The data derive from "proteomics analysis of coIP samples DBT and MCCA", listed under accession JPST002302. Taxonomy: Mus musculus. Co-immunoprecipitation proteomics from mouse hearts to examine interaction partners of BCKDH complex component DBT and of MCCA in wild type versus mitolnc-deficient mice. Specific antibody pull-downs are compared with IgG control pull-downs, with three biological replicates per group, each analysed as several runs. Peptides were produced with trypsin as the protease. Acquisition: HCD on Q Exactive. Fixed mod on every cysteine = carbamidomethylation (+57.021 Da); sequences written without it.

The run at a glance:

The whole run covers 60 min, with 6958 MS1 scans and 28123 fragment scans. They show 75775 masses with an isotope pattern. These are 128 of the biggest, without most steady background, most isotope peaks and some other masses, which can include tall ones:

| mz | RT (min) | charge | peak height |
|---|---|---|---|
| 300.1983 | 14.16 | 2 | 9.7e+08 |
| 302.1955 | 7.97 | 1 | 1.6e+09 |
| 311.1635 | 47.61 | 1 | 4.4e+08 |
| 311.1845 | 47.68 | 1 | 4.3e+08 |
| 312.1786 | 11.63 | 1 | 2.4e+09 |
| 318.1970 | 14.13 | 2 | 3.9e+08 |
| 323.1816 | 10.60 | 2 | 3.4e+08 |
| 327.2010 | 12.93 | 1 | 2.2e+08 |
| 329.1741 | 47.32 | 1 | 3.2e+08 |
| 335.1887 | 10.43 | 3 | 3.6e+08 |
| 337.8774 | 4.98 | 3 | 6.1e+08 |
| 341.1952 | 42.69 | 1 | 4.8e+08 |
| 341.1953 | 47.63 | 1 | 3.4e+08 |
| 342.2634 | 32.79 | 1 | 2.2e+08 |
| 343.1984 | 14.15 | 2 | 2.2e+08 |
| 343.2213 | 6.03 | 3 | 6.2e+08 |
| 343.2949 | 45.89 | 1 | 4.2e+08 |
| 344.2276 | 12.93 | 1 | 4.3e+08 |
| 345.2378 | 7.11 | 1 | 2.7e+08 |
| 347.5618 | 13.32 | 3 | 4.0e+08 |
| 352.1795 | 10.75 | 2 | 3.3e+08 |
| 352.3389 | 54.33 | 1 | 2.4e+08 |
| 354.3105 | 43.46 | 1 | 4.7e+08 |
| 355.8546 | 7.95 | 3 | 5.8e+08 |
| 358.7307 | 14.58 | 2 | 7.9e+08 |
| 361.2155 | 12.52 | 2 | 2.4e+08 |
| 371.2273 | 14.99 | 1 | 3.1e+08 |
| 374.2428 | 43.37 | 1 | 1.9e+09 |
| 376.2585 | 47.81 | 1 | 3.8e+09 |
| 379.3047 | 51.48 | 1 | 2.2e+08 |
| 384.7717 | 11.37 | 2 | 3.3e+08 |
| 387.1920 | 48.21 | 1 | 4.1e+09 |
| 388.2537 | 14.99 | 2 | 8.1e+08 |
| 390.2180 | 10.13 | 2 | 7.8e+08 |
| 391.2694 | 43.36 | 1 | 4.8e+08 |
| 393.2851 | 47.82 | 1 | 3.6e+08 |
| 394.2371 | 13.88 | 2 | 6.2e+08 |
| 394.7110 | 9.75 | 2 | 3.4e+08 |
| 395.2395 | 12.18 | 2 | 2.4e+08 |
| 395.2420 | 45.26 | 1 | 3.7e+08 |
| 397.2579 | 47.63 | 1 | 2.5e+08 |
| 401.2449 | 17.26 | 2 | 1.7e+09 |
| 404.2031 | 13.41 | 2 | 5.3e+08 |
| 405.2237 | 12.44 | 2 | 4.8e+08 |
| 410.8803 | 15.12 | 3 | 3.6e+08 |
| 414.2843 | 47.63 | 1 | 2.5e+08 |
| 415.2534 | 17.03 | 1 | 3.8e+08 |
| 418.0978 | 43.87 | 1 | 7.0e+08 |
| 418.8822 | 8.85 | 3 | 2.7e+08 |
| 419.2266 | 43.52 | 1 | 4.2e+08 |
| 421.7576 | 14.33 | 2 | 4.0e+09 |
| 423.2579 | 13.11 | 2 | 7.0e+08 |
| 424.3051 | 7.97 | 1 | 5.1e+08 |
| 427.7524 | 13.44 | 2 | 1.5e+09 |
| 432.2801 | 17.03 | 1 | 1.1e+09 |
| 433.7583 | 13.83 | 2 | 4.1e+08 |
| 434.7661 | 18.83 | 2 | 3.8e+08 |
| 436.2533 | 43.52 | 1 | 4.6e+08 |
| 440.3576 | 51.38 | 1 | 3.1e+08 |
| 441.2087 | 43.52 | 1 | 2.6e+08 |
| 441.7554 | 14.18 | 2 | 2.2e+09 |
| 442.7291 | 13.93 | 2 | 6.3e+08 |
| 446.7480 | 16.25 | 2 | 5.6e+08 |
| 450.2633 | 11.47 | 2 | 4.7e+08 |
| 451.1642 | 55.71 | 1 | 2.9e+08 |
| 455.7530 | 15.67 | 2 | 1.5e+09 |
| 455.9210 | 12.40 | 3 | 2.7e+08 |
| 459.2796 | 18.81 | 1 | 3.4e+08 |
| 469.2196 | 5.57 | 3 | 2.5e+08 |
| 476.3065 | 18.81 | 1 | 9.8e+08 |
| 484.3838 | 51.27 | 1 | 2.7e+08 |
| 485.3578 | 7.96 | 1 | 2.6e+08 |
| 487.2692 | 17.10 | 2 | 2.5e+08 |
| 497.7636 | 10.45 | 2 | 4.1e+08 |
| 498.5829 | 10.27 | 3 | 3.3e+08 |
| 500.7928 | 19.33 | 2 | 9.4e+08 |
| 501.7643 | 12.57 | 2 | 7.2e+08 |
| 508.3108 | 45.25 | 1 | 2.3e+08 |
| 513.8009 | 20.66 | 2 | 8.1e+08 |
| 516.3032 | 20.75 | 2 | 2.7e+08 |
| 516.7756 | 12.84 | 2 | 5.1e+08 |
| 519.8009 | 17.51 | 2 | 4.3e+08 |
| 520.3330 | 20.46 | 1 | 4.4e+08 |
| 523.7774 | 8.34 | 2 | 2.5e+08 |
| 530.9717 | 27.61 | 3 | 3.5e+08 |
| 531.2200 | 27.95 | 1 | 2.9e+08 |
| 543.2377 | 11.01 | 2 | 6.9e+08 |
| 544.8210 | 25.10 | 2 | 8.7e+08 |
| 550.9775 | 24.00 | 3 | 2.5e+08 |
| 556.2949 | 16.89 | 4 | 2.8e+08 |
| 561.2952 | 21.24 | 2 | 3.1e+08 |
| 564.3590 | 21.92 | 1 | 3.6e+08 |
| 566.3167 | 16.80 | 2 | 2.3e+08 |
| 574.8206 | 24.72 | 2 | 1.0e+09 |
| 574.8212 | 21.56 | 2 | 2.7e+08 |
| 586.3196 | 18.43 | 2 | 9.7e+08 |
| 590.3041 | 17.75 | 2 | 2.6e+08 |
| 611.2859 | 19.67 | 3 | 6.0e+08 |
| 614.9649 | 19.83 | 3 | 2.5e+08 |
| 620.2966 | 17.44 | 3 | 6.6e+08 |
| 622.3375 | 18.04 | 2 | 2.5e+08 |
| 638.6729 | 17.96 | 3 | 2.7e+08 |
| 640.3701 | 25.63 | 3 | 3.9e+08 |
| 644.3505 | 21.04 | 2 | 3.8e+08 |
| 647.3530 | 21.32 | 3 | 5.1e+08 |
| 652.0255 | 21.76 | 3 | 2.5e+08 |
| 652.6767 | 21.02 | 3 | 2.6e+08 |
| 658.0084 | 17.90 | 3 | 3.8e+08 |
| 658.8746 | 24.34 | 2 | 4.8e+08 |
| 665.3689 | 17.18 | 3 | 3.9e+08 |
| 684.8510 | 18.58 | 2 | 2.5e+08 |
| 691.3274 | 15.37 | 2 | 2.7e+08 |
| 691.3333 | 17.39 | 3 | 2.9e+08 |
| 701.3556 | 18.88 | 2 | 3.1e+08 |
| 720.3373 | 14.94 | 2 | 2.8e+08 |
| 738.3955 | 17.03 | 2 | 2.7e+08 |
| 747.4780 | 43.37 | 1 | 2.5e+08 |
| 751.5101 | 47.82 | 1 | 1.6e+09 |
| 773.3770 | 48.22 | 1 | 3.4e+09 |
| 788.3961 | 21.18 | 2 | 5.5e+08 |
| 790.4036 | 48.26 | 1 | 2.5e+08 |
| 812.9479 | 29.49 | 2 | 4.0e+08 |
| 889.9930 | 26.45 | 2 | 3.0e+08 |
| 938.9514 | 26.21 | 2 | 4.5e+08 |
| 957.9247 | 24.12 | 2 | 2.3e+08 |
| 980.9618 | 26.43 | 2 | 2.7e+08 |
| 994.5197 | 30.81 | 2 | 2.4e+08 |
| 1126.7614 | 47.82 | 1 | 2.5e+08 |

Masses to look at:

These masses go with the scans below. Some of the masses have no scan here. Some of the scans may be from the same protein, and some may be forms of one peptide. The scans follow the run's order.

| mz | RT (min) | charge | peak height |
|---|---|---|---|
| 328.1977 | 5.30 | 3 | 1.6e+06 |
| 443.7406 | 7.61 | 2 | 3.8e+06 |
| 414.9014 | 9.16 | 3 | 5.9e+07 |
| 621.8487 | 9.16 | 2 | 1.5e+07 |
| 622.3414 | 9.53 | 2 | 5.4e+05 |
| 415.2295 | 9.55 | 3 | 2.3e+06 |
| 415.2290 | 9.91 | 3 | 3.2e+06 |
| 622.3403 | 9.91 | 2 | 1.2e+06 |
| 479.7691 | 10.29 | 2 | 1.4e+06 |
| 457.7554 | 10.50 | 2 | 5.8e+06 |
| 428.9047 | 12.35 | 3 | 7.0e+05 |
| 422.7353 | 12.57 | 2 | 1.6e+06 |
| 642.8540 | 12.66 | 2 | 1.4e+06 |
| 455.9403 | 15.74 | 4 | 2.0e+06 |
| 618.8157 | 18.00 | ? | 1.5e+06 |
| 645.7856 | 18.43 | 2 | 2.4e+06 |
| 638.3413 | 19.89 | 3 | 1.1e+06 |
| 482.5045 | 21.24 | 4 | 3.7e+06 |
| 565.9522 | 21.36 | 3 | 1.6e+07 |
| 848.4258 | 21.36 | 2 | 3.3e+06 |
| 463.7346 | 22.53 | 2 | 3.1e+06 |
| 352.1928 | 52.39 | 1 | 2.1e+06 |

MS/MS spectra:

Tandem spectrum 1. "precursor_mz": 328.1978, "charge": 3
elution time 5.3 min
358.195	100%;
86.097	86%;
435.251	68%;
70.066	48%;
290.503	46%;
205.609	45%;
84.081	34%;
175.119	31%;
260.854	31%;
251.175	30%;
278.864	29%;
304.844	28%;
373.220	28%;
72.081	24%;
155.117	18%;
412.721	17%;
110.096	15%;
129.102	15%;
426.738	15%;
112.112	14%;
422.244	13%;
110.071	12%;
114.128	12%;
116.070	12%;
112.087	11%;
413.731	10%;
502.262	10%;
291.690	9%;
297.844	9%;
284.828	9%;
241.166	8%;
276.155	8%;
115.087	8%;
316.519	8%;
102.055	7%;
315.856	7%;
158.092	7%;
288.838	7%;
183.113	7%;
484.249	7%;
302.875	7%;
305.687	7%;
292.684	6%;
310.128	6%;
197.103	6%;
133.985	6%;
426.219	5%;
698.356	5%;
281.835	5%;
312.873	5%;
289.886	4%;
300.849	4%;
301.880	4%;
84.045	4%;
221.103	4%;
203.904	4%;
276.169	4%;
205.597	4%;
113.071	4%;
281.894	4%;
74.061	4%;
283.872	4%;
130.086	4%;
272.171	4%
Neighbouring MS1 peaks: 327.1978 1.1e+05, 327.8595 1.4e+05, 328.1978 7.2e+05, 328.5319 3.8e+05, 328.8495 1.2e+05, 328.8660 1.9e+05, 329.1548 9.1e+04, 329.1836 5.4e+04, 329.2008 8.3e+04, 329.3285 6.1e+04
Likeliest peptide: [Delta:H(2)C(2)]-LKGREPTR [medium]
Protein: Desmin (Des, P31001), if the peptide is right
Peak labels:
358.195	100% "y6^2";
86.097	86% "imm L/I";
435.251	68% "n/a";
70.066	48% "imm P";
290.503	46% "n/a";
205.609	45% "n/a";
84.081	34% "imm K-17";
175.119	31% "y1";
260.854	31% "n/a";
251.175	30% "b2-17";
278.864	29% "n/a";
304.844	28% "n/a";
373.220	28% "y3";
72.081	24% "n/a";
155.117	18% "n/a";
412.721	17% "n/a";
110.096	15% "n/a";
129.102	15% "n/a";
426.738	15% "n/a";
112.112	14% "a1";
422.244	13% "y7^2";
110.071	12% "n/a";
114.128	12% "n/a";
116.070	12% "n/a";
112.087	11% "imm R-17";
413.731	10% "y7-17^2";
502.262	10% "y4";
291.690	9% "n/a";
297.844	9% "n/a";
284.828	9% "n/a";
241.166	8% "b4^2";
276.155	8% "n/a";
115.087	8% "n/a";
316.519	8% "n/a";
102.055	7% "imm E";
315.856	7% "n/a";
158.092	7% "y1-17";
288.838	7% "n/a";
183.113	7% "n/a";
484.249	7% "y4-18";
302.875	7% "n/a";
305.687	7% "b5^2";
292.684	6% "n/a";
310.128	6% "n/a";
197.103	6% "n/a";
133.985	6% "n/a";
426.219	5% "n/a";
698.356	5% "y6-17";
281.835	5% "n/a";
312.873	5% "n/a";
289.886	4% "n/a";
300.849	4% "n/a";
301.880	4% "n/a";
84.045	4% "imm E-18";
221.103	4% "n/a";
203.904	4% "n/a";
276.169	4% "y2";
205.597	4% "n/a";
113.071	4% "n/a";
281.894	4% "n/a";
74.061	4% "imm T";
283.872	4% "n/a";
130.086	4% "n/a";
272.171	4% "n/a"

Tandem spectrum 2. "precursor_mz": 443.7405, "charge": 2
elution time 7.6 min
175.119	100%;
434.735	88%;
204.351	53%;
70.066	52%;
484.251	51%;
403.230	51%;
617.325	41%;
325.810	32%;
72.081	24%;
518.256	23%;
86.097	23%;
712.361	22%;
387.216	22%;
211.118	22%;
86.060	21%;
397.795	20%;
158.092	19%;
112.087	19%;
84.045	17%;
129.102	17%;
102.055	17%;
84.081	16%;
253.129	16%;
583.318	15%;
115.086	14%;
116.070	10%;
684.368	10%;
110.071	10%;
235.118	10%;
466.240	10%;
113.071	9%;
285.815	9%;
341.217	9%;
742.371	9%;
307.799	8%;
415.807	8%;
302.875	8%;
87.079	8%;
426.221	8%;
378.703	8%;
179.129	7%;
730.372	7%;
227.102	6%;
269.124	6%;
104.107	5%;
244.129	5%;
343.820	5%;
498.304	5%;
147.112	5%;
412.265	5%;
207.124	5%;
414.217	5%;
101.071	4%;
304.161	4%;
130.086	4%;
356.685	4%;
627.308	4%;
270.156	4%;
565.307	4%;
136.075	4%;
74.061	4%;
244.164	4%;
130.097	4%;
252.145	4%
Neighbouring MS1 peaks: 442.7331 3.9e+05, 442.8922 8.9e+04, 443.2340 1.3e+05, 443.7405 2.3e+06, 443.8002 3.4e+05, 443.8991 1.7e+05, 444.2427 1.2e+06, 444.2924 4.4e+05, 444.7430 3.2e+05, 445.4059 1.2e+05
Likeliest peptide: [Acetyl]-ARVDVER [fairly high]
Protein: Desmin (Des, P31001)
Peak labels:
175.119	100% "y1";
434.735	88% "precursor-18^2";
204.351	53% "n/a";
70.066	52% "n/a";
484.251	51% "b4";
403.230	51% "y3";
617.325	41% "y5";
325.810	32% "n/a";
72.081	24% "imm V";
518.256	23% "y4";
86.097	23% "n/a";
712.361	22% "b6";
387.216	22% "y6^2";
211.118	22% "n/a";
86.060	21% "a1";
397.795	20% "n/a";
158.092	19% "y1-17";
112.087	19% "imm R-17";
84.045	17% "imm E-18";
129.102	17% "n/a";
102.055	17% "imm E";
84.081	16% "n/a";
253.129	16% "b2-17";
583.318	15% "b5";
115.086	14% "n/a";
116.070	10% "n/a";
684.368	10% "a6";
110.071	10% "n/a";
235.118	10% "n/a";
466.240	10% "b4-18";
113.071	9% "n/a";
285.815	9% "n/a";
341.217	9% "n/a";
742.371	9% "n/a";
307.799	8% "n/a";
415.807	8% "n/a";
302.875	8% "n/a";
87.079	8% "n/a";
426.221	8% "n/a";
378.703	8% "y6-17^2";
179.129	7% "n/a";
730.372	7% "n/a";
227.102	6% "n/a";
269.124	6% "n/a";
104.107	5% "n/a";
244.129	5% "n/a";
343.820	5% "n/a";
498.304	5% "n/a";
147.112	5% "n/a";
412.265	5% "n/a";
207.124	5% "n/a";
414.217	5% "n/a";
101.071	4% "n/a";
304.161	4% "y2";
130.086	4% "n/a";
356.685	4% "b6^2";
627.308	4% "n/a";
270.156	4% "b2";
565.307	4% "b5-18";
136.075	4% "n/a";
74.061	4% "n/a";
244.164	4% "n/a";
130.097	4% "n/a";
252.145	4% "b2-18"

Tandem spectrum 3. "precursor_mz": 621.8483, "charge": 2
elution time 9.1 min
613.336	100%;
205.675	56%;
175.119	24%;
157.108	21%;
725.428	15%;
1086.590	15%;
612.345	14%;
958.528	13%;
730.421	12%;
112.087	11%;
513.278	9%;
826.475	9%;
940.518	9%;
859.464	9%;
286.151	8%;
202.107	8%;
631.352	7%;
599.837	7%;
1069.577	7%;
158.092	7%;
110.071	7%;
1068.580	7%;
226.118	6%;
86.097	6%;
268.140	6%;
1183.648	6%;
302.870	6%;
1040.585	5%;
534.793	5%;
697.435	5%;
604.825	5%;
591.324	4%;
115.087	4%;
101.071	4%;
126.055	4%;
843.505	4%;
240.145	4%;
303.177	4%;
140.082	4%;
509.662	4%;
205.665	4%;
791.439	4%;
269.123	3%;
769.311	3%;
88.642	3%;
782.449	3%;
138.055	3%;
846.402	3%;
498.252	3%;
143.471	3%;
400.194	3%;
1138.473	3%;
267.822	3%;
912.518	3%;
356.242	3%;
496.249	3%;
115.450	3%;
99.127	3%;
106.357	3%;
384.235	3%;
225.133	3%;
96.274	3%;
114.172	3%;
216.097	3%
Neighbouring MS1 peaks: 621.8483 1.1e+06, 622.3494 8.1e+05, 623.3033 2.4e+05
Likeliest peptide: RQVEVLTNQR [high]
Protein: Desmin (Des, P31001)
Peak labels:
613.336	100% "precursor-17^2";
205.675	56% "n/a";
175.119	24% "y1";
157.108	21% "y1-18";
725.428	15% "b6";
1086.590	15% "y9";
612.345	14% "b5";
958.528	13% "y8";
730.421	12% "y6";
112.087	11% "imm R-17";
513.278	9% "b4";
826.475	9% "b7";
940.518	9% "b8";
859.464	9% "y7";
286.151	8% "y2-17";
202.107	8% "n/a";
631.352	7% "y5";
599.837	7% "n/a";
1069.577	7% "b9 isotope";
158.092	7% "y1-17";
110.071	7% "n/a";
1068.580	7% "b9";
226.118	6% "n/a";
86.097	6% "imm L/I";
268.140	6% "b2-17";
1183.648	6% "n/a";
302.870	6% "n/a";
1040.585	5% "a9";
534.793	5% "b9^2";
697.435	5% "a6";
604.825	5% "n/a";
591.324	4% "n/a";
115.087	4% "n/a";
101.071	4% "imm Q";
126.055	4% "n/a";
843.505	4% "n/a";
240.145	4% "n/a";
303.177	4% "y2";
140.082	4% "n/a";
509.662	4% "n/a";
205.665	4% "n/a";
791.439	4% "n/a";
269.123	3% "n/a";
769.311	3% "n/a";
88.642	3% "n/a";
782.449	3% "n/a";
138.055	3% "n/a";
846.402	3% "n/a";
498.252	3% "n/a";
143.471	3% "n/a";
400.194	3% "y3-17";
1138.473	3% "n/a";
267.822	3% "n/a";
912.518	3% "a8";
356.242	3% "a3";
496.249	3% "b4-17";
115.450	3% "n/a";
99.127	3% "n/a";
106.357	3% "n/a";
384.235	3% "b3";
225.133	3% "n/a";
96.274	3% "n/a";
114.172	3% "n/a";
216.097	3% "TN internal"

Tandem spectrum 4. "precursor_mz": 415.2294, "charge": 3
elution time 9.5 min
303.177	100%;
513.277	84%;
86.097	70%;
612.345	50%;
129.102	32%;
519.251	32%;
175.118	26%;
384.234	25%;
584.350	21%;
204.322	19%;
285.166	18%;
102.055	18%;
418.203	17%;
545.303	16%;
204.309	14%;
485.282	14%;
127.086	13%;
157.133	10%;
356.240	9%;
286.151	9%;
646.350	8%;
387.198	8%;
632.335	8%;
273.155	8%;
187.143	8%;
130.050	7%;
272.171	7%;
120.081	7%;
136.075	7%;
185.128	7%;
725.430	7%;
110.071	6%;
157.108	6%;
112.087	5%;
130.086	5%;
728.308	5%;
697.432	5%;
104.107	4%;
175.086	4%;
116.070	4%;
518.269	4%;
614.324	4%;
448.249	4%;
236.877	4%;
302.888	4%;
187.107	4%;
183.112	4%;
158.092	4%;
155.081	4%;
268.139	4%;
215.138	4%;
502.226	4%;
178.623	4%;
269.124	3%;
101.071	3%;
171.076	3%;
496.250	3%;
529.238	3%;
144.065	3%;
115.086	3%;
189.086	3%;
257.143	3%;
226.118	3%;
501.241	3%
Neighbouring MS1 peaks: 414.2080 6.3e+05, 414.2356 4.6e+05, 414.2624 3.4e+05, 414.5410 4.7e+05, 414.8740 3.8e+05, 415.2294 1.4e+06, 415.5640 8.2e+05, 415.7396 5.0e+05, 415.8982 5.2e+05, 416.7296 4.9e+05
Against scan 3, this peptide measures about 0.98 Da heavier. Recurring here: that scan's b3, b4, b5, b6, y1 and y2. Moved by the same mass: that scan's y5 to 632.335.
Likeliest peptide: RQVEVLTN[Deamidated]QR [high]
Protein: Desmin (Des, P31001)
Peak labels:
303.177	100% "y2";
513.277	84% "b4";
86.097	70% "imm L/I";
612.345	50% "b5";
129.102	32% "n/a";
519.251	32% "y4";
175.118	26% "y1";
384.234	25% "b3";
584.350	21% "a5";
204.322	19% "n/a";
285.166	18% "b2";
102.055	18% "imm E";
418.203	17% "y3";
545.303	16% "n/a";
204.309	14% "n/a";
485.282	14% "a4";
127.086	13% "n/a";
157.133	10% "n/a";
356.240	9% "a3";
286.151	9% "y2-17";
646.350	8% "n/a";
387.198	8% "n/a";
632.335	8% "y5";
273.155	8% "n/a";
187.143	8% "LT-28 internal";
130.050	7% "n/a";
272.171	7% "n/a";
120.081	7% "n/a";
136.075	7% "n/a";
185.128	7% "n/a";
725.430	7% "b6";
110.071	6% "n/a";
157.108	6% "y1-18";
112.087	5% "imm R-17";
130.086	5% "n/a";
728.308	5% "n/a";
697.432	5% "a6";
104.107	4% "n/a";
175.086	4% "n/a";
116.070	4% "n/a";
518.269	4% "n/a";
614.324	4% "y5-18";
448.249	4% "n/a";
236.877	4% "n/a";
302.888	4% "n/a";
187.107	4% "n/a";
183.112	4% "n/a";
158.092	4% "y1-17";
155.081	4% "n/a";
268.139	4% "b2-17";
215.138	4% "LT internal";
502.226	4% "y4-17";
178.623	4% "n/a";
269.124	3% "n/a";
101.071	3% "imm Q";
171.076	3% "n/a";
496.250	3% "b4-17";
529.238	3% "n/a";
144.065	3% "n/a";
115.086	3% "n/a";
189.086	3% "n/a";
257.143	3% "b4^2";
226.118	3% "n/a";
501.241	3% "y4-18"

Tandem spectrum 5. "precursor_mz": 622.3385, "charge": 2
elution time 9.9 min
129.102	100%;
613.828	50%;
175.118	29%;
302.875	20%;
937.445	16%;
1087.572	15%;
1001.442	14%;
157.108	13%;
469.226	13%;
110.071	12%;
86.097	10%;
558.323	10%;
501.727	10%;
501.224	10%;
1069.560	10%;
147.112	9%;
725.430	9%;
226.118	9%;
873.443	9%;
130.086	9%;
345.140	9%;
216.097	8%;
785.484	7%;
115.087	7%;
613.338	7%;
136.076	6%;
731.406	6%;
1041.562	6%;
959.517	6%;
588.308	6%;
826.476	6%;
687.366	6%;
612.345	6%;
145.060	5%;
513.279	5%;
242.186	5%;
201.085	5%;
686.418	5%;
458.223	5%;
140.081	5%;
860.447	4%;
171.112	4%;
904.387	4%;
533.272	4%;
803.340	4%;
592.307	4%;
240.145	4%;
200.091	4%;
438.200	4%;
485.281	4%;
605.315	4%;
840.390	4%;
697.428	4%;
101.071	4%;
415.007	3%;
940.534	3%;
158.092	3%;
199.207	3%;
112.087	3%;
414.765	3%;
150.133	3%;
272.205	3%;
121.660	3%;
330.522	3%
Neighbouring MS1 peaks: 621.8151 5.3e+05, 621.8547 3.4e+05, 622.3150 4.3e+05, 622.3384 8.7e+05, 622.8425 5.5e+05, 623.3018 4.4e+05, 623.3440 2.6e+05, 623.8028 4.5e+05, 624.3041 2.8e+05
The same neutral mass as scan 4, at another charge and at about the same time. A modification may sit on another residue here, which would move the fragments between the two sites. Recurring here: scan 4's b4, b5, b6 and y1.
Likeliest peptide: RQVEVLTNQ[Deamidated]R [high]
Protein: Desmin (Des, P31001)
Peak labels:
129.102	100% "n/a";
613.828	50% "precursor-17^2";
175.118	29% "y1";
302.875	20% "n/a";
937.445	16% "n/a";
1087.572	15% "y9";
1001.442	14% "n/a";
157.108	13% "y1-18";
469.226	13% "n/a";
110.071	12% "n/a";
86.097	10% "imm L/I";
558.323	10% "n/a";
501.727	10% "n/a";
501.224	10% "n/a";
1069.560	10% "b9";
147.112	9% "n/a";
725.430	9% "b6";
226.118	9% "n/a";
873.443	9% "n/a";
130.086	9% "n/a";
345.140	9% "TNQ[Deamidated] internal";
216.097	8% "n/a";
785.484	7% "n/a";
115.087	7% "n/a";
613.338	7% "precursor-18^2";
136.076	6% "n/a";
731.406	6% "y6";
1041.562	6% "a9";
959.517	6% "y8";
588.308	6% "n/a";
826.476	6% "b7";
687.366	6% "n/a";
612.345	6% "b5";
145.060	5% "n/a";
513.279	5% "b4";
242.186	5% "n/a";
201.085	5% "n/a";
686.418	5% "n/a";
458.223	5% "LTNQ[Deamidated] internal";
140.081	5% "n/a";
860.447	4% "y7";
171.112	4% "n/a";
904.387	4% "n/a";
533.272	4% "n/a";
803.340	4% "n/a";
592.307	4% "n/a";
240.145	4% "n/a";
200.091	4% "n/a";
438.200	4% "n/a";
485.281	4% "a4";
605.315	4% "n/a";
840.390	4% "n/a";
697.428	4% "n/a";
101.071	4% "imm Q";
415.007	3% "n/a";
940.534	3% "n/a";
158.092	3% "y1-17";
199.207	3% "n/a";
112.087	3% "imm R-17";
414.765	3% "n/a";
150.133	3% "n/a";
272.205	3% "n/a";
121.660	3% "n/a";
330.522	3% "n/a"

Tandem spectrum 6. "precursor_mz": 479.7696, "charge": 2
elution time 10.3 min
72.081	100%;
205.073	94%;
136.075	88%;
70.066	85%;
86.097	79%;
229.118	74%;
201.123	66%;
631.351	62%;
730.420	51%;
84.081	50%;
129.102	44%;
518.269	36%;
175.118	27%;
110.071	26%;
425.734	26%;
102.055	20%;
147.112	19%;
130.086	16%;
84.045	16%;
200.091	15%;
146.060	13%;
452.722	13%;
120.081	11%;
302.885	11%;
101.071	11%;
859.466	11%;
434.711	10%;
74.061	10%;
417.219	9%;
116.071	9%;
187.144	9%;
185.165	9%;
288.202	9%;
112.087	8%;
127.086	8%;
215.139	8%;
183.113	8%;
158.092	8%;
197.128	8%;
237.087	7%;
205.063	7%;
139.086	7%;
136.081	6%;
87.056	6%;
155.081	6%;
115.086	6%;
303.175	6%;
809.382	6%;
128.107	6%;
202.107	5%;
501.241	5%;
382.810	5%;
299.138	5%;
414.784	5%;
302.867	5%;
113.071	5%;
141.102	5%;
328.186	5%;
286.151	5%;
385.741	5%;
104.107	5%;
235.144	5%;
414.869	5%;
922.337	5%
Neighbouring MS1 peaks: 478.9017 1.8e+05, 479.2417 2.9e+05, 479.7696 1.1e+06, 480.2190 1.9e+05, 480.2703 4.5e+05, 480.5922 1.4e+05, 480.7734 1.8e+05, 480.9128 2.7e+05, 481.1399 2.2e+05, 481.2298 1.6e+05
Relative to scan 3, this peptide measures about 284.16 Da lighter. The peaks in common include scan 3's y1, y2, y5, y6 and y7. Shifted by that mass: scan 3's b4 to 229.118 (b2 here), b5 to 328.186 (b3 here).
Likeliest peptide: VEVLTNQR [high]
Protein: Desmin (Des, P31001)
Peak labels:
72.081	100% "imm V";
205.073	94% "n/a";
136.075	88% "n/a";
70.066	85% "n/a";
86.097	79% "imm L/I";
229.118	74% "b2";
201.123	66% "a2";
631.351	62% "y5";
730.420	51% "y6";
84.081	50% "n/a";
129.102	44% "n/a";
518.269	36% "y4";
175.118	27% "y1";
110.071	26% "n/a";
425.734	26% "n/a";
102.055	20% "imm E";
147.112	19% "n/a";
130.086	16% "n/a";
84.045	16% "imm E-18";
200.091	15% "n/a";
146.060	13% "n/a";
452.722	13% "n/a";
120.081	11% "n/a";
302.885	11% "n/a";
101.071	11% "imm Q";
859.466	11% "y7";
434.711	10% "n/a";
74.061	10% "imm T";
417.219	9% "y3";
116.071	9% "n/a";
187.144	9% "LT-28 internal";
185.165	9% "n/a";
288.202	9% "n/a";
112.087	8% "imm R-17";
127.086	8% "n/a";
215.139	8% "LT internal";
183.113	8% "n/a";
158.092	8% "y1-17";
197.128	8% "LT-18 internal";
237.087	7% "n/a";
205.063	7% "n/a";
139.086	7% "n/a";
136.081	6% "n/a";
87.056	6% "imm N";
155.081	6% "n/a";
115.086	6% "n/a";
303.175	6% "y2";
809.382	6% "n/a";
128.107	6% "n/a";
202.107	5% "n/a";
501.241	5% "y4-17";
382.810	5% "n/a";
299.138	5% "n/a";
414.784	5% "n/a";
302.867	5% "n/a";
113.071	5% "n/a";
141.102	5% "n/a";
328.186	5% "b3";
286.151	5% "y2-17";
385.741	5% "n/a";
104.107	5% "n/a";
235.144	5% "n/a";
414.869	5% "n/a";
922.337	5% "n/a"

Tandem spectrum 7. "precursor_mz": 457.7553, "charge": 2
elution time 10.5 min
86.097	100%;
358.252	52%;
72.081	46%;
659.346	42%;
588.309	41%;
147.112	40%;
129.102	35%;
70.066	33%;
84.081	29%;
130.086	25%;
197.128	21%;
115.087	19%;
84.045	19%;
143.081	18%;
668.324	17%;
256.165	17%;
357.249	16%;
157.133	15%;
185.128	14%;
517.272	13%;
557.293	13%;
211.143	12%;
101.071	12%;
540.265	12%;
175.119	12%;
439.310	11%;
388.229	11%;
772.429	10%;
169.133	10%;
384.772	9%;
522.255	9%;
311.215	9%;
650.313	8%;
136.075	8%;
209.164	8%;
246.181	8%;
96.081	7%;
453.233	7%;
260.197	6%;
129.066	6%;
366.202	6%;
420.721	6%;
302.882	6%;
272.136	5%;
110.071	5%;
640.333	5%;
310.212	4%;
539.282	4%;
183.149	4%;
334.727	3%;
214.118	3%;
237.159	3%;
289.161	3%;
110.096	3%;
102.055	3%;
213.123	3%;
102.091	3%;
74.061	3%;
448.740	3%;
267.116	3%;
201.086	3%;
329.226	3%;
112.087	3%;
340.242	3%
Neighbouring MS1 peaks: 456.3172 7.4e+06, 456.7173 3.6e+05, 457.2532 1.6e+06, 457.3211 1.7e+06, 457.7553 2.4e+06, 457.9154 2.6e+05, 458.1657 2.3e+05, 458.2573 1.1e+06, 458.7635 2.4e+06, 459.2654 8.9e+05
Likeliest peptide: AALAAEVNR [high]
Protein: Desmin (Des, P31001)
Peak labels:
86.097	100% "imm L/I";
358.252	52% "n/a";
72.081	46% "imm V";
659.346	42% "y6";
588.309	41% "y5";
147.112	40% "n/a";
129.102	35% "n/a";
70.066	33% "n/a";
84.081	29% "n/a";
130.086	25% "n/a";
197.128	21% "n/a";
115.087	19% "a2";
84.045	19% "imm E-18";
143.081	18% "b2";
668.324	17% "n/a";
256.165	17% "b3";
357.249	16% "n/a";
157.133	15% "n/a";
185.128	14% "n/a";
517.272	13% "y4";
557.293	13% "n/a";
211.143	12% "n/a";
101.071	12% "n/a";
540.265	12% "n/a";
175.119	12% "y1";
439.310	11% "n/a";
388.229	11% "y3";
772.429	10% "y7";
169.133	10% "n/a";
384.772	9% "n/a";
522.255	9% "n/a";
311.215	9% "n/a";
650.313	8% "n/a";
136.075	8% "n/a";
209.164	8% "n/a";
246.181	8% "n/a";
96.081	7% "n/a";
453.233	7% "n/a";
260.197	6% "n/a";
129.066	6% "n/a";
366.202	6% "n/a";
420.721	6% "n/a";
302.882	6% "n/a";
272.136	5% "y2-17";
110.071	5% "n/a";
640.333	5% "n/a";
310.212	4% "n/a";
539.282	4% "n/a";
183.149	4% "n/a";
334.727	3% "n/a";
214.118	3% "n/a";
237.159	3% "n/a";
289.161	3% "y2";
110.096	3% "n/a";
102.055	3% "imm E";
213.123	3% "n/a";
102.091	3% "n/a";
74.061	3% "n/a";
448.740	3% "n/a";
267.116	3% "n/a";
201.086	3% "n/a";
329.226	3% "n/a";
112.087	3% "imm R-17";
340.242	3% "n/a"

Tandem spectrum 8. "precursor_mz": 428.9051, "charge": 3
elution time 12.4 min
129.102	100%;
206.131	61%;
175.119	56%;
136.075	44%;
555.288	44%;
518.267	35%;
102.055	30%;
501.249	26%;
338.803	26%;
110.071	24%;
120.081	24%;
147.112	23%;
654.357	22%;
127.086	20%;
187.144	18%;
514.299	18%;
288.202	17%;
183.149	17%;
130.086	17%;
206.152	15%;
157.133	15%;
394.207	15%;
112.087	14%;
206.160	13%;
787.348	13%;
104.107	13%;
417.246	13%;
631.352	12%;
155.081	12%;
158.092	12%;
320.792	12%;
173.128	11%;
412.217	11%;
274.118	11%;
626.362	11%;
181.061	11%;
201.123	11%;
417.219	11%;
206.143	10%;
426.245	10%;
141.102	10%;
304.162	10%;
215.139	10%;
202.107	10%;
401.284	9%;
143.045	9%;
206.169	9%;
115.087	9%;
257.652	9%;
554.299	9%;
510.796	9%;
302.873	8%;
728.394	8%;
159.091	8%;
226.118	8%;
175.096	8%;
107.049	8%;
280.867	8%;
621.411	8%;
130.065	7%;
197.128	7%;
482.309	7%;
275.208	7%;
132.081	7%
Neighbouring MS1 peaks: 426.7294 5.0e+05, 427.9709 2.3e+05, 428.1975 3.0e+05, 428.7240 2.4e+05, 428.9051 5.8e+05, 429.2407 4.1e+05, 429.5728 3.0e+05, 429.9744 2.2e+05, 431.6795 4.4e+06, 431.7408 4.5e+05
Relative to scan 3, this peptide measures about 42.01 Da heavier. The peaks in common include that scan's y1 and y5. Shifted by that mass: scan 3's b3 to 426.245, b4 to 555.288, b5 to 654.357.
Likeliest peptide: [Acetyl]-RQVEVLTNQR [medium]
Protein: Desmin (Des, P31001), if the peptide is right
Peak labels:
129.102	100% "n/a";
206.131	61% "n/a";
175.119	56% "y1";
136.075	44% "n/a";
555.288	44% "b4";
518.267	35% "y4";
102.055	30% "imm E";
501.249	26% "n/a";
338.803	26% "n/a";
110.071	24% "n/a";
120.081	24% "n/a";
147.112	23% "n/a";
654.357	22% "b5";
127.086	20% "n/a";
187.144	18% "n/a";
514.299	18% "n/a";
288.202	17% "n/a";
183.149	17% "n/a";
130.086	17% "n/a";
206.152	15% "n/a";
157.133	15% "n/a";
394.207	15% "n/a";
112.087	14% "imm R-17";
206.160	13% "n/a";
787.348	13% "n/a";
104.107	13% "n/a";
417.246	13% "n/a";
631.352	12% "y5";
155.081	12% "n/a";
158.092	12% "y1-17";
320.792	12% "n/a";
173.128	11% "n/a";
412.217	11% "n/a";
274.118	11% "n/a";
626.362	11% "a5";
181.061	11% "n/a";
201.123	11% "n/a";
417.219	11% "y3";
206.143	10% "n/a";
426.245	10% "b3";
141.102	10% "n/a";
304.162	10% "n/a";
215.139	10% "n/a";
202.107	10% "n/a";
401.284	9% "n/a";
143.045	9% "n/a";
206.169	9% "n/a";
115.087	9% "n/a";
257.652	9% "n/a";
554.299	9% "n/a";
510.796	9% "n/a";
302.873	8% "n/a";
728.394	8% "n/a";
159.091	8% "n/a";
226.118	8% "n/a";
175.096	8% "n/a";
107.049	8% "n/a";
280.867	8% "n/a";
621.411	8% "n/a";
130.065	7% "n/a";
197.128	7% "n/a";
482.309	7% "n/a";
275.208	7% "n/a";
132.081	7% "n/a"

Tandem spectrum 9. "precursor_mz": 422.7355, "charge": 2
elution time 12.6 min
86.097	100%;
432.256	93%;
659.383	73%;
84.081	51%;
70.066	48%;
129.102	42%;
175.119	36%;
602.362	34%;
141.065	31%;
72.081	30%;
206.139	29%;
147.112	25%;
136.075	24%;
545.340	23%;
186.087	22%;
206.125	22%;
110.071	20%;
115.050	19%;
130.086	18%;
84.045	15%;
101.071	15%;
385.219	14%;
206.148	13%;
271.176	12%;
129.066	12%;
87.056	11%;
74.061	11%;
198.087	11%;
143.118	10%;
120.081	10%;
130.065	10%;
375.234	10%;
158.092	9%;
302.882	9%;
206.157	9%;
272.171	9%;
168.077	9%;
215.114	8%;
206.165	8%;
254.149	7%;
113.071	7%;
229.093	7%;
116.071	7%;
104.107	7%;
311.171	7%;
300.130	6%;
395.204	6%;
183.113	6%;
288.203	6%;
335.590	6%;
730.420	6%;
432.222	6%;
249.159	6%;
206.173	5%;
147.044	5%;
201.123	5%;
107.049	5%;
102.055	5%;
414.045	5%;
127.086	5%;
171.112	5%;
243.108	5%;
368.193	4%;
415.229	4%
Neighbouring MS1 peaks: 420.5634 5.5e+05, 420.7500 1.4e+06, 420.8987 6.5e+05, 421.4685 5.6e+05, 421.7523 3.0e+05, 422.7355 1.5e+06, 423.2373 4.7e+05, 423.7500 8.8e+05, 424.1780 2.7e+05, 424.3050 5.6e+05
Likeliest peptide: GGAGGLGSLR [high]
Protein: Desmin (Des, P31001)
Peak labels:
86.097	100% "imm L/I";
432.256	93% "y4";
659.383	73% "y7";
84.081	51% "n/a";
70.066	48% "n/a";
129.102	42% "n/a";
175.119	36% "y1";
602.362	34% "y6";
141.065	31% "n/a";
72.081	30% "n/a";
206.139	29% "n/a";
147.112	25% "n/a";
136.075	24% "n/a";
545.340	23% "y5";
186.087	22% "b3";
206.125	22% "n/a";
110.071	20% "n/a";
115.050	19% "b2";
130.086	18% "n/a";
84.045	15% "n/a";
101.071	15% "GA-28 internal";
385.219	14% "y9-18^2";
206.148	13% "n/a";
271.176	12% "y2-17";
129.066	12% "GA internal";
87.056	11% "a2";
74.061	11% "n/a";
198.087	11% "n/a";
143.118	10% "GL-28 internal";
120.081	10% "n/a";
130.065	10% "n/a";
375.234	10% "y3";
158.092	9% "a3";
302.882	9% "n/a";
206.157	9% "n/a";
272.171	9% "n/a";
168.077	9% "b3-18";
215.114	8% "a4";
206.165	8% "n/a";
254.149	7% "n/a";
113.071	7% "n/a";
229.093	7% "n/a";
116.071	7% "n/a";
104.107	7% "n/a";
311.171	7% "n/a";
300.130	6% "b5";
395.204	6% "b6-18";
183.113	6% "SL-18 internal";
288.203	6% "y2";
335.590	6% "n/a";
730.420	6% "y8";
432.222	6% "n/a";
249.159	6% "n/a";
206.173	5% "n/a";
147.044	5% "n/a";
201.123	5% "SL internal";
107.049	5% "n/a";
102.055	5% "n/a";
414.045	5% "n/a";
127.086	5% "n/a";
171.112	5% "GL internal";
243.108	5% "b4";
368.193	4% "n/a";
415.229	4% "y4-17"

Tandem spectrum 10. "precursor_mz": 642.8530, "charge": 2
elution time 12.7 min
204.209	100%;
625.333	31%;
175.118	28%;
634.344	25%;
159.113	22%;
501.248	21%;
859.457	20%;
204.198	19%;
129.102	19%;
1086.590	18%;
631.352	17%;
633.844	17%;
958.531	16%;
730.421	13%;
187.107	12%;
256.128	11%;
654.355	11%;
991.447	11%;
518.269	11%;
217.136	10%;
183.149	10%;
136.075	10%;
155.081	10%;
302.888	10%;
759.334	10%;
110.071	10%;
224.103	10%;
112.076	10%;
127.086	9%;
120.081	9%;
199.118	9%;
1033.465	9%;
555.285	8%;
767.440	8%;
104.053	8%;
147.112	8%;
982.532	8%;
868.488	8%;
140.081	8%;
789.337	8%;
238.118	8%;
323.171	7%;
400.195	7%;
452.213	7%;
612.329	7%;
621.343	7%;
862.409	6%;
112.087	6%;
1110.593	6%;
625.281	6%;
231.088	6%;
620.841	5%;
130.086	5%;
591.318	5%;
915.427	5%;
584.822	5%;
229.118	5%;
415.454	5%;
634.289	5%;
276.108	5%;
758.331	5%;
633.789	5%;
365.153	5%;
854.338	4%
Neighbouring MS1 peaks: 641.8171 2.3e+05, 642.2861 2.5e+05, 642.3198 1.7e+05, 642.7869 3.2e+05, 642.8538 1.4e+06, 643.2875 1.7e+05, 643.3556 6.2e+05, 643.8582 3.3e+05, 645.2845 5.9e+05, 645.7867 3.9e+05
Relative to scan 3, this peptide measures about 42.01 Da heavier. Shared peaks include scan 3's y1, y5, y6, y7, y8 and y9. Shifted by that mass: that scan's b4 to 555.285, b5 to 654.355, b6 to 767.440, b7 to 868.488, b8 to 982.532.
Likeliest peptide: [Acetyl]-RQVEVLTNQR [fairly high]
Protein: Desmin (Des, P31001)
Peak labels:
204.209	100% "n/a";
625.333	31% "n/a";
175.118	28% "y1";
634.344	25% "precursor-17^2";
159.113	22% "n/a";
501.248	21% "n/a";
859.457	20% "y7";
204.198	19% "n/a";
129.102	19% "n/a";
1086.590	18% "y9";
631.352	17% "y5";
633.844	17% "precursor-18^2";
958.531	16% "y8";
730.421	13% "y6";
187.107	12% "n/a";
256.128	11% "n/a";
654.355	11% "b5";
991.447	11% "n/a";
518.269	11% "y4";
217.136	10% "n/a";
183.149	10% "n/a";
136.075	10% "n/a";
155.081	10% "n/a";
302.888	10% "n/a";
759.334	10% "n/a";
110.071	10% "n/a";
224.103	10% "n/a";
112.076	10% "n/a";
127.086	9% "n/a";
120.081	9% "n/a";
199.118	9% "b1";
1033.465	9% "n/a";
555.285	8% "b4";
767.440	8% "b6";
104.053	8% "n/a";
147.112	8% "n/a";
982.532	8% "b8";
868.488	8% "b7";
140.081	8% "n/a";
789.337	8% "n/a";
238.118	8% "n/a";
323.171	7% "n/a";
400.195	7% "y3-17";
452.213	7% "n/a";
612.329	7% "n/a";
621.343	7% "n/a";
862.409	6% "n/a";
112.087	6% "imm R-17";
1110.593	6% "b9";
625.281	6% "n/a";
231.088	6% "n/a";
620.841	5% "n/a";
130.086	5% "n/a";
591.318	5% "n/a";
915.427	5% "n/a";
584.822	5% "n/a";
229.118	5% "n/a";
415.454	5% "n/a";
634.289	5% "n/a";
276.108	5% "n/a";
758.331	5% "n/a";
633.789	5% "n/a";
365.153	5% "n/a";
854.338	4% "n/a"

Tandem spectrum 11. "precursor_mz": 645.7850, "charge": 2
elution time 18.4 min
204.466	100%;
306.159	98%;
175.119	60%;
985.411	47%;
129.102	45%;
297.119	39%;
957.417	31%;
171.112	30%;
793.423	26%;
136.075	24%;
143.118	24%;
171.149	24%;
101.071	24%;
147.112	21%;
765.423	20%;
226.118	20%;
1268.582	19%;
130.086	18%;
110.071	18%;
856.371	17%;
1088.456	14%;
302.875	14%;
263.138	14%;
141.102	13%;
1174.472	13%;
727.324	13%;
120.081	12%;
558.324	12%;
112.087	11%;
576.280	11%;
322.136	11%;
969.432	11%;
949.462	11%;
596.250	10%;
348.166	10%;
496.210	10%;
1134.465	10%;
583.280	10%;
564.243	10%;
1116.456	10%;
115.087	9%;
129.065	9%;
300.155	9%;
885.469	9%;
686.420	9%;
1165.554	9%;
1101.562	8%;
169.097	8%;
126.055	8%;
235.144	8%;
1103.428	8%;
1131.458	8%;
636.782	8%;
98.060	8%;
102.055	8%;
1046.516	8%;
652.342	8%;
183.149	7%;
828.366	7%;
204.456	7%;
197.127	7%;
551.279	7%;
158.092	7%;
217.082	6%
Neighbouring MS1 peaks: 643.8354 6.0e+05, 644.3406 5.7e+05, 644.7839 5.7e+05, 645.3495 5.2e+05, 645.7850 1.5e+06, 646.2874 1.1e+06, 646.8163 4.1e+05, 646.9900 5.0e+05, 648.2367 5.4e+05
Likeliest peptide: VAELYEEEMR and a sodium ion in place of a proton (+21.982 Da), position not fixed by the fragments [fairly high]
Protein: Desmin (Des, P31001)
Peak labels:
204.466	100% "n/a";
306.159	98% "y2";
175.119	60% "y1";
985.411	47% "b8";
129.102	45% "n/a";
297.119	39% "n/a";
957.417	31% "a8";
171.112	30% "b2";
793.423	26% "n/a";
136.075	24% "imm Y";
143.118	24% "a2";
171.149	24% "n/a";
101.071	24% "n/a";
147.112	21% "n/a";
765.423	20% "n/a";
226.118	20% "n/a";
1268.582	19% "n/a";
130.086	18% "n/a";
110.071	18% "n/a";
856.371	17% "b7";
1088.456	14% "a9";
302.875	14% "n/a";
263.138	14% "n/a";
141.102	13% "n/a";
1174.472	13% "y9-17";
727.324	13% "b6";
120.081	12% "n/a";
558.324	12% "n/a";
112.087	11% "imm R-17";
576.280	11% "n/a";
322.136	11% "n/a";
969.432	11% "n/a";
949.462	11% "n/a";
596.250	10% "y9^2";
348.166	10% "n/a";
496.210	10% "y7^2";
1134.465	10% "n/a";
583.280	10% "n/a";
564.243	10% "y4";
1116.456	10% "b9";
115.087	9% "n/a";
129.065	9% "n/a";
300.155	9% "b3";
885.469	9% "n/a";
686.420	9% "n/a";
1165.554	9% "n/a";
1101.562	8% "n/a";
169.097	8% "n/a";
126.055	8% "n/a";
235.144	8% "n/a";
1103.428	8% "y8-17";
1131.458	8% "n/a";
636.782	8% "precursor-18^2";
98.060	8% "n/a";
102.055	8% "imm E";
1046.516	8% "n/a";
652.342	8% "n/a";
183.149	7% "n/a";
828.366	7% "n/a";
204.456	7% "n/a";
197.127	7% "n/a";
551.279	7% "n/a";
158.092	7% "y1-17";
217.082	6% "n/a"

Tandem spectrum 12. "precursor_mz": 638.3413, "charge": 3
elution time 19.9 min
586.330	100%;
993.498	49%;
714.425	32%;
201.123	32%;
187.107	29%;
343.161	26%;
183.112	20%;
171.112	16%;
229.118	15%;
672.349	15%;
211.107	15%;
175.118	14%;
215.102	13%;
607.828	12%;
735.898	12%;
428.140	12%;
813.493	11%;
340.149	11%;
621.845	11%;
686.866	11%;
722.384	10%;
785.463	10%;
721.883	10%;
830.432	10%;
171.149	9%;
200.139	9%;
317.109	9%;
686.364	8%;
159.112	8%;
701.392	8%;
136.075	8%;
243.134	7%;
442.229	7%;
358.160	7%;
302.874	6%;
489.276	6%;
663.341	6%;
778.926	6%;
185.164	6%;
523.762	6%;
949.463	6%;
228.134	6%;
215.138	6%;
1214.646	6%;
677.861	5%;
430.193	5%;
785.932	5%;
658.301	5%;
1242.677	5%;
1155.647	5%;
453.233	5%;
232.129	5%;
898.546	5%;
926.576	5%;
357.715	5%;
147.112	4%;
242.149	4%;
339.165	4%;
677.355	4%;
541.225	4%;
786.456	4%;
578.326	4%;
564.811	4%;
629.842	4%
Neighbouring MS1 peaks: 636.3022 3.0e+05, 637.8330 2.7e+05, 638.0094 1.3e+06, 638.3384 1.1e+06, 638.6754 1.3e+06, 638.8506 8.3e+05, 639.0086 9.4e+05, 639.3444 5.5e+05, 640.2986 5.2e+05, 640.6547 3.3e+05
Likeliest peptide: Q[Deamidated]VEVLTNQRARVDVER [medium]
Protein: Desmin (Des, P31001), if the peptide is right
Peak labels:
586.330	100% "n/a";
993.498	49% "n/a";
714.425	32% "n/a";
201.123	32% "a2";
187.107	29% "n/a";
343.161	26% "n/a";
183.112	20% "n/a";
171.112	16% "n/a";
229.118	15% "b2";
672.349	15% "y11^2";
211.107	15% "b2-18";
175.118	14% "y1";
215.102	13% "n/a";
607.828	12% "n/a";
735.898	12% "n/a";
428.140	12% "n/a";
813.493	11% "n/a";
340.149	11% "b3-18";
621.845	11% "y10^2";
686.866	11% "n/a";
722.384	10% "n/a";
785.463	10% "n/a";
721.883	10% "n/a";
830.432	10% "n/a";
171.149	9% "n/a";
200.139	9% "n/a";
317.109	9% "n/a";
686.364	8% "n/a";
159.112	8% "n/a";
701.392	8% "n/a";
136.075	8% "n/a";
243.134	7% "n/a";
442.229	7% "n/a";
358.160	7% "b3";
302.874	6% "n/a";
489.276	6% "n/a";
663.341	6% "n/a";
778.926	6% "n/a";
185.164	6% "n/a";
523.762	6% "n/a";
949.463	6% "n/a";
228.134	6% "n/a";
215.138	6% "n/a";
1214.646	6% "n/a";
677.861	5% "n/a";
430.193	5% "n/a";
785.932	5% "n/a";
658.301	5% "n/a";
1242.677	5% "y10";
1155.647	5% "n/a";
453.233	5% "n/a";
232.129	5% "n/a";
898.546	5% "n/a";
926.576	5% "n/a";
357.715	5% "n/a";
147.112	4% "n/a";
242.149	4% "n/a";
339.165	4% "n/a";
677.355	4% "n/a";
541.225	4% "n/a";
786.456	4% "n/a";
578.326	4% "n/a";
564.811	4% "y9^2";
629.842	4% "n/a"

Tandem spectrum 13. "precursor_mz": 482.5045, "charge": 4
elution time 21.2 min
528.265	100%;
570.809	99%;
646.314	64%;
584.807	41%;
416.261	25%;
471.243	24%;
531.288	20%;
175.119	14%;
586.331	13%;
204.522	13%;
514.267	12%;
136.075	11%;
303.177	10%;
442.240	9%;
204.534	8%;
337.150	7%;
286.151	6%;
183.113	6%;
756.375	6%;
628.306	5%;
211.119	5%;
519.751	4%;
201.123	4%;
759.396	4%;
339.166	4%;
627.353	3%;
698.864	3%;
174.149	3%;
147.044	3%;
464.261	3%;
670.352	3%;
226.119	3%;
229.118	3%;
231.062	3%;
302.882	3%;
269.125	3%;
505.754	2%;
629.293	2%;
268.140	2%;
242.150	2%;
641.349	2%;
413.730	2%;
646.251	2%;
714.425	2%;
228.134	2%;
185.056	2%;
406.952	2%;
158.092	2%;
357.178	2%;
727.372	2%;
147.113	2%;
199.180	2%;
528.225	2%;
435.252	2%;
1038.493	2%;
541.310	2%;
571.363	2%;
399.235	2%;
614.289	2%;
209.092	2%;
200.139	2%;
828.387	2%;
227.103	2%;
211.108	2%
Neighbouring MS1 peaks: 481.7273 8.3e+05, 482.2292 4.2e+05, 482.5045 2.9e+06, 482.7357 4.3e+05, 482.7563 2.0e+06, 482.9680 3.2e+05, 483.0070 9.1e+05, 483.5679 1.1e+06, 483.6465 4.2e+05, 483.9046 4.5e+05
Likeliest peptide: ARVDVERDNLIDDLQR [high]
Protein: Desmin (Des, P31001)
Peak labels:
528.265	100% "b9^2";
570.809	99% "n/a";
646.314	64% "y5";
584.807	41% "b10^2";
416.261	25% "y3";
471.243	24% "b8^2";
531.288	20% "y4";
175.119	14% "y1";
586.331	13% "n/a";
204.522	13% "n/a";
514.267	12% "y4-17";
136.075	11% "n/a";
303.177	10% "y2";
442.240	9% "b4";
204.534	8% "n/a";
337.150	7% "n/a";
286.151	6% "y2-17";
183.113	6% "n/a";
756.375	6% "b13^2";
628.306	5% "y5-18";
211.119	5% "b2-17";
519.751	4% "b9-17^2";
201.123	4% "VE-28 internal";
759.396	4% "y6";
339.166	4% "n/a";
627.353	3% "n/a";
698.864	3% "b12^2";
174.149	3% "n/a";
147.044	3% "n/a";
464.261	3% "n/a";
670.352	3% "b6";
226.119	3% "n/a";
229.118	3% "VE internal";
231.062	3% "DD internal";
302.882	3% "n/a";
269.125	3% "n/a";
505.754	2% "n/a";
629.293	2% "y5-17";
268.140	2% "n/a";
242.150	2% "LQ internal";
641.349	2% "b11^2";
413.730	2% "b7^2";
646.251	2% "n/a";
714.425	2% "n/a";
228.134	2% "NL internal";
185.056	2% "n/a";
406.952	2% "n/a";
158.092	2% "y1-17";
357.178	2% "DLQ internal";
727.372	2% "n/a";
147.113	2% "n/a";
199.180	2% "n/a";
528.225	2% "n/a";
435.252	2% "n/a";
1038.493	2% "b9-17";
541.310	2% "b5";
571.363	2% "n/a";
399.235	2% "y3-17";
614.289	2% "n/a";
209.092	2% "n/a";
200.139	2% "NL-28 internal";
828.387	2% "n/a";
227.103	2% "n/a";
211.108	2% "VE-18 internal"

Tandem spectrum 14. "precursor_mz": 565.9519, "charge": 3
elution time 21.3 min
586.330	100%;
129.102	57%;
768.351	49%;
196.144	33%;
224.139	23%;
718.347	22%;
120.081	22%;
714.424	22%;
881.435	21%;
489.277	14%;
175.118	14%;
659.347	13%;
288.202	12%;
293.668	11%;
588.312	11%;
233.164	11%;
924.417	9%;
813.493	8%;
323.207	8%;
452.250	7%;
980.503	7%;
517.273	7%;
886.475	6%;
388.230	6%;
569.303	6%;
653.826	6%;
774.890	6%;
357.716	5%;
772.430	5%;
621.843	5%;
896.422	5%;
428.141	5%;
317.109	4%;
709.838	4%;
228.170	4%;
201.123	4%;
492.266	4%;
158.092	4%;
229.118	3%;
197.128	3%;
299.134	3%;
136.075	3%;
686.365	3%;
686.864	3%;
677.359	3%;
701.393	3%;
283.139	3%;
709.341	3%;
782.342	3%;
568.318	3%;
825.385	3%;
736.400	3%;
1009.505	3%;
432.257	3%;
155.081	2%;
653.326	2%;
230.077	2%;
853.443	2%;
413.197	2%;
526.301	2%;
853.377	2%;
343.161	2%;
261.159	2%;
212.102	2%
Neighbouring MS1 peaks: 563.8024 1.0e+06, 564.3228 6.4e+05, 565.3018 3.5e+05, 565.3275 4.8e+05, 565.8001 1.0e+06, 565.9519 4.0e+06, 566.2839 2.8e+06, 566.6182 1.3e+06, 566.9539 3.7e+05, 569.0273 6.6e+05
Against scan 7, this peptide measures about 781.34 Da heavier. Recurring here: scan 7's y1, y3, y4, y5, y6 and y7. Moved by the same mass: that scan's b2 to 924.417 (b8 here).
Likeliest peptide: FLEQQNAALAAEVNR with a sodium ion in place of a proton (+21.982 Da) (unlocalised) [fairly high]
Protein: Desmin (Des, P31001)
Peak labels:
586.330	100% "n/a";
129.102	57% "n/a";
768.351	49% "n/a";
196.144	33% "n/a";
224.139	23% "n/a";
718.347	22% "y13^2";
120.081	22% "imm F";
714.424	22% "n/a";
881.435	21% "n/a";
489.277	14% "n/a";
175.118	14% "y1";
659.347	13% "y6";
288.202	12% "n/a";
293.668	11% "n/a";
588.312	11% "y5";
233.164	11% "a2";
924.417	9% "b8";
813.493	8% "n/a";
323.207	8% "n/a";
452.250	7% "n/a";
980.503	7% "n/a";
517.273	7% "y4";
886.475	6% "n/a";
388.230	6% "y3";
569.303	6% "n/a";
653.826	6% "n/a";
774.890	6% "y14^2";
357.716	5% "n/a";
772.430	5% "y7";
621.843	5% "n/a";
896.422	5% "a8";
428.141	5% "n/a";
317.109	4% "n/a";
709.838	4% "y13-17^2";
228.170	4% "n/a";
201.123	4% "n/a";
492.266	4% "n/a";
158.092	4% "y1-17";
229.118	3% "n/a";
197.128	3% "n/a";
299.134	3% "n/a";
136.075	3% "n/a";
686.365	3% "n/a";
686.864	3% "n/a";
677.359	3% "n/a";
701.393	3% "n/a";
283.139	3% "n/a";
709.341	3% "y13-18^2";
782.342	3% "b6";
568.318	3% "n/a";
825.385	3% "a7";
736.400	3% "n/a";
1009.505	3% "n/a";
432.257	3% "n/a";
155.081	2% "n/a";
653.326	2% "n/a";
230.077	2% "n/a";
853.443	2% "n/a";
413.197	2% "n/a";
526.301	2% "n/a";
853.377	2% "b7";
343.161	2% "EVN internal";
261.159	2% "b2";
212.102	2% "n/a"

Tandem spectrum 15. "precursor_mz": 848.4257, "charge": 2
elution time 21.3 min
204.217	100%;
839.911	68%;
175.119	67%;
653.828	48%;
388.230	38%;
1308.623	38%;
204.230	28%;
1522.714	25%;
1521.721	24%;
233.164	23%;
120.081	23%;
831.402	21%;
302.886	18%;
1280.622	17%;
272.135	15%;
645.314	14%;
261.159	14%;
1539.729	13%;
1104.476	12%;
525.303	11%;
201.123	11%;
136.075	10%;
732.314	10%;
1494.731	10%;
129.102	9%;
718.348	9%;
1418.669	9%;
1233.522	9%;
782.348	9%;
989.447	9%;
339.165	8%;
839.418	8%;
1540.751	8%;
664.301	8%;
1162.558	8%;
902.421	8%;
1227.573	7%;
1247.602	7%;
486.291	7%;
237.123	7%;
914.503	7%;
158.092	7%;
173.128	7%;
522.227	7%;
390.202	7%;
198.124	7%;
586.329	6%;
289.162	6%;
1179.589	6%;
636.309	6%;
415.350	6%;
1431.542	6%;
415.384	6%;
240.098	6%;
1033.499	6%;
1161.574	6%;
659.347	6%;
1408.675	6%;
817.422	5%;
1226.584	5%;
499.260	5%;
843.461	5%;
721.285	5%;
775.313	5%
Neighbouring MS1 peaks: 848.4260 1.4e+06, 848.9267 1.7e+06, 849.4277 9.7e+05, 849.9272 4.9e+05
The same neutral mass and time as scan 14, whose b2, b6, y3, y6 and y13^2 are here too. So it is probably the same peptide, though this scan can't settle it alone.
Likeliest peptide: unknown

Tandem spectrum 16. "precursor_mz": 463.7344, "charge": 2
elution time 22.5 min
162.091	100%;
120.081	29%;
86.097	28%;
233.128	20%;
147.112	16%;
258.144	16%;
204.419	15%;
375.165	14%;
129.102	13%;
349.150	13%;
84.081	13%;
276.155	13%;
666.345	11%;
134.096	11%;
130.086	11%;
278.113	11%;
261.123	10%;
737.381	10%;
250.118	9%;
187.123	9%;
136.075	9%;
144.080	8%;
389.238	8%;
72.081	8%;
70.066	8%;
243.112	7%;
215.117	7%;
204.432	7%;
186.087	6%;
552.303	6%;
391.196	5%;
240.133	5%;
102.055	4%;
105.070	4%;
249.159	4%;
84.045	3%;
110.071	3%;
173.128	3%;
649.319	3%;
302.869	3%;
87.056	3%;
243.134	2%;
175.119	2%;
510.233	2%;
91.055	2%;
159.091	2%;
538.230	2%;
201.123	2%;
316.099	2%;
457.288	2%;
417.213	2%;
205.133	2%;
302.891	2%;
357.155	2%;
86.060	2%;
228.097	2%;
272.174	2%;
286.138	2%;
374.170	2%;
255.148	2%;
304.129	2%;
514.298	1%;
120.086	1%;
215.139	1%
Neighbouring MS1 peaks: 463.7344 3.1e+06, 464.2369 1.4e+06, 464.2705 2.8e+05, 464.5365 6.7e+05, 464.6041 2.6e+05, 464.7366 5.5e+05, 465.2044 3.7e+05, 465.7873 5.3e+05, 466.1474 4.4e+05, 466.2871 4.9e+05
Likeliest peptide: [Acetyl]-FANYIEK [fairly high]
Protein: Desmin (Des, P31001)
Peak labels:
162.091	100% "a1";
120.081	29% "imm F";
86.097	28% "imm L/I";
233.128	20% "a2";
147.112	16% "y1";
258.144	16% "y2-18";
204.419	15% "n/a";
375.165	14% "b3";
129.102	13% "y1-18";
349.150	13% "ANY internal";
84.081	13% "imm K-17";
276.155	13% "y2";
666.345	11% "y5";
134.096	11% "n/a";
130.086	11% "y1-17";
278.113	11% "NY internal";
261.123	10% "b2";
737.381	10% "y6";
250.118	9% "NY-28 internal";
187.123	9% "n/a";
136.075	9% "imm Y";
144.080	8% "n/a";
389.238	8% "y3";
72.081	8% "n/a";
70.066	8% "n/a";
243.112	7% "b2-18";
215.117	7% "n/a";
204.432	7% "n/a";
186.087	6% "AN internal";
552.303	6% "y4";
391.196	5% "NYI internal";
240.133	5% "n/a";
102.055	4% "imm E";
105.070	4% "n/a";
249.159	4% "n/a";
84.045	3% "imm E-18";
110.071	3% "n/a";
173.128	3% "n/a";
649.319	3% "y5-17";
302.869	3% "n/a";
87.056	3% "imm N";
243.134	2% "IE internal";
175.119	2% "n/a";
510.233	2% "a4";
91.055	2% "n/a";
159.091	2% "n/a";
538.230	2% "b4";
201.123	2% "n/a";
316.099	2% "n/a";
457.288	2% "n/a";
417.213	2% "n/a";
205.133	2% "n/a";
302.891	2% "n/a";
357.155	2% "b3-18";
86.060	2% "n/a";
228.097	2% "n/a";
272.174	2% "n/a";
286.138	2% "n/a";
374.170	2% "n/a";
255.148	2% "n/a";
304.129	2% "n/a";
514.298	1% "n/a";
120.086	1% "n/a";
215.139	1% "IE-28 internal"

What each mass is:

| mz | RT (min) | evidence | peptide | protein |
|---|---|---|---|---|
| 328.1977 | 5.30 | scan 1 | [Delta:H(2)C(2)]-LKGREPTR (uncertain) | Des, if the peptide is right |
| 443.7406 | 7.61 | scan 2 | [Acetyl]-ARVDVER | Des |
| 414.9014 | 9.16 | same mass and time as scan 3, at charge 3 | RQVEVLTNQR | Des |
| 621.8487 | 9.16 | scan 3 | RQVEVLTNQR | Des |
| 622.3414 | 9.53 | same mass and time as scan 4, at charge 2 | RQVEVLTN[Deamidated]QR | Des |
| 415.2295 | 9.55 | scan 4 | RQVEVLTN[Deamidated]QR | Des |
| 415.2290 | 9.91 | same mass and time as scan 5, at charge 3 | RQVEVLTNQ[Deamidated]R | Des |
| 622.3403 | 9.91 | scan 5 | RQVEVLTNQ[Deamidated]R | Des |
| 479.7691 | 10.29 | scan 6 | VEVLTNQR | Des |
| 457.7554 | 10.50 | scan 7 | AALAAEVNR | Des |
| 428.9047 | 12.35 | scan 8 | [Acetyl]-RQVEVLTNQR (uncertain) | Des, if the peptide is right |
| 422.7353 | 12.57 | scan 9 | GGAGGLGSLR | Des |
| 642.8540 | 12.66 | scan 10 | [Acetyl]-RQVEVLTNQR | Des |
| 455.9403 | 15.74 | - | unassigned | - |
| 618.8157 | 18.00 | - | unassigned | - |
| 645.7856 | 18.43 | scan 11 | VAELYEEEMR, carrying a sodium ion in place of a proton (+21.982 Da) at an undetermined site | Des |
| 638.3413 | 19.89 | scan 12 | Q[Deamidated]VEVLTNQRARVDVER (uncertain) | Des, if the peptide is right |
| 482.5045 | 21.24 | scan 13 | ARVDVERDNLIDDLQR | Des |
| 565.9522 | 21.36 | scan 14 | FLEQQNAALAAEVNR, carrying a sodium ion in place of a proton (+21.982 Da) at an undetermined site | Des |
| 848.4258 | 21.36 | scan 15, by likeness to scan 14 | FLEQQNAALAAEVNR, carrying a sodium ion in place of a proton (+21.982 Da) at an undetermined site | Des |
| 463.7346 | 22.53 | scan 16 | [Acetyl]-FANYIEK | Des |
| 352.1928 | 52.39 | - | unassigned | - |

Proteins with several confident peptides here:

- Scans 2, 3, 4, 5, 6, 7, 9, 10, 11, 13, 14 and 16: 9 peptides of Desmin (Des, P31001). These scans cover residues 61-70, 118-124, 127-141, 150-159 and 163-188 of its 469 residues. Scans 1, 8 and 12 may belong here too.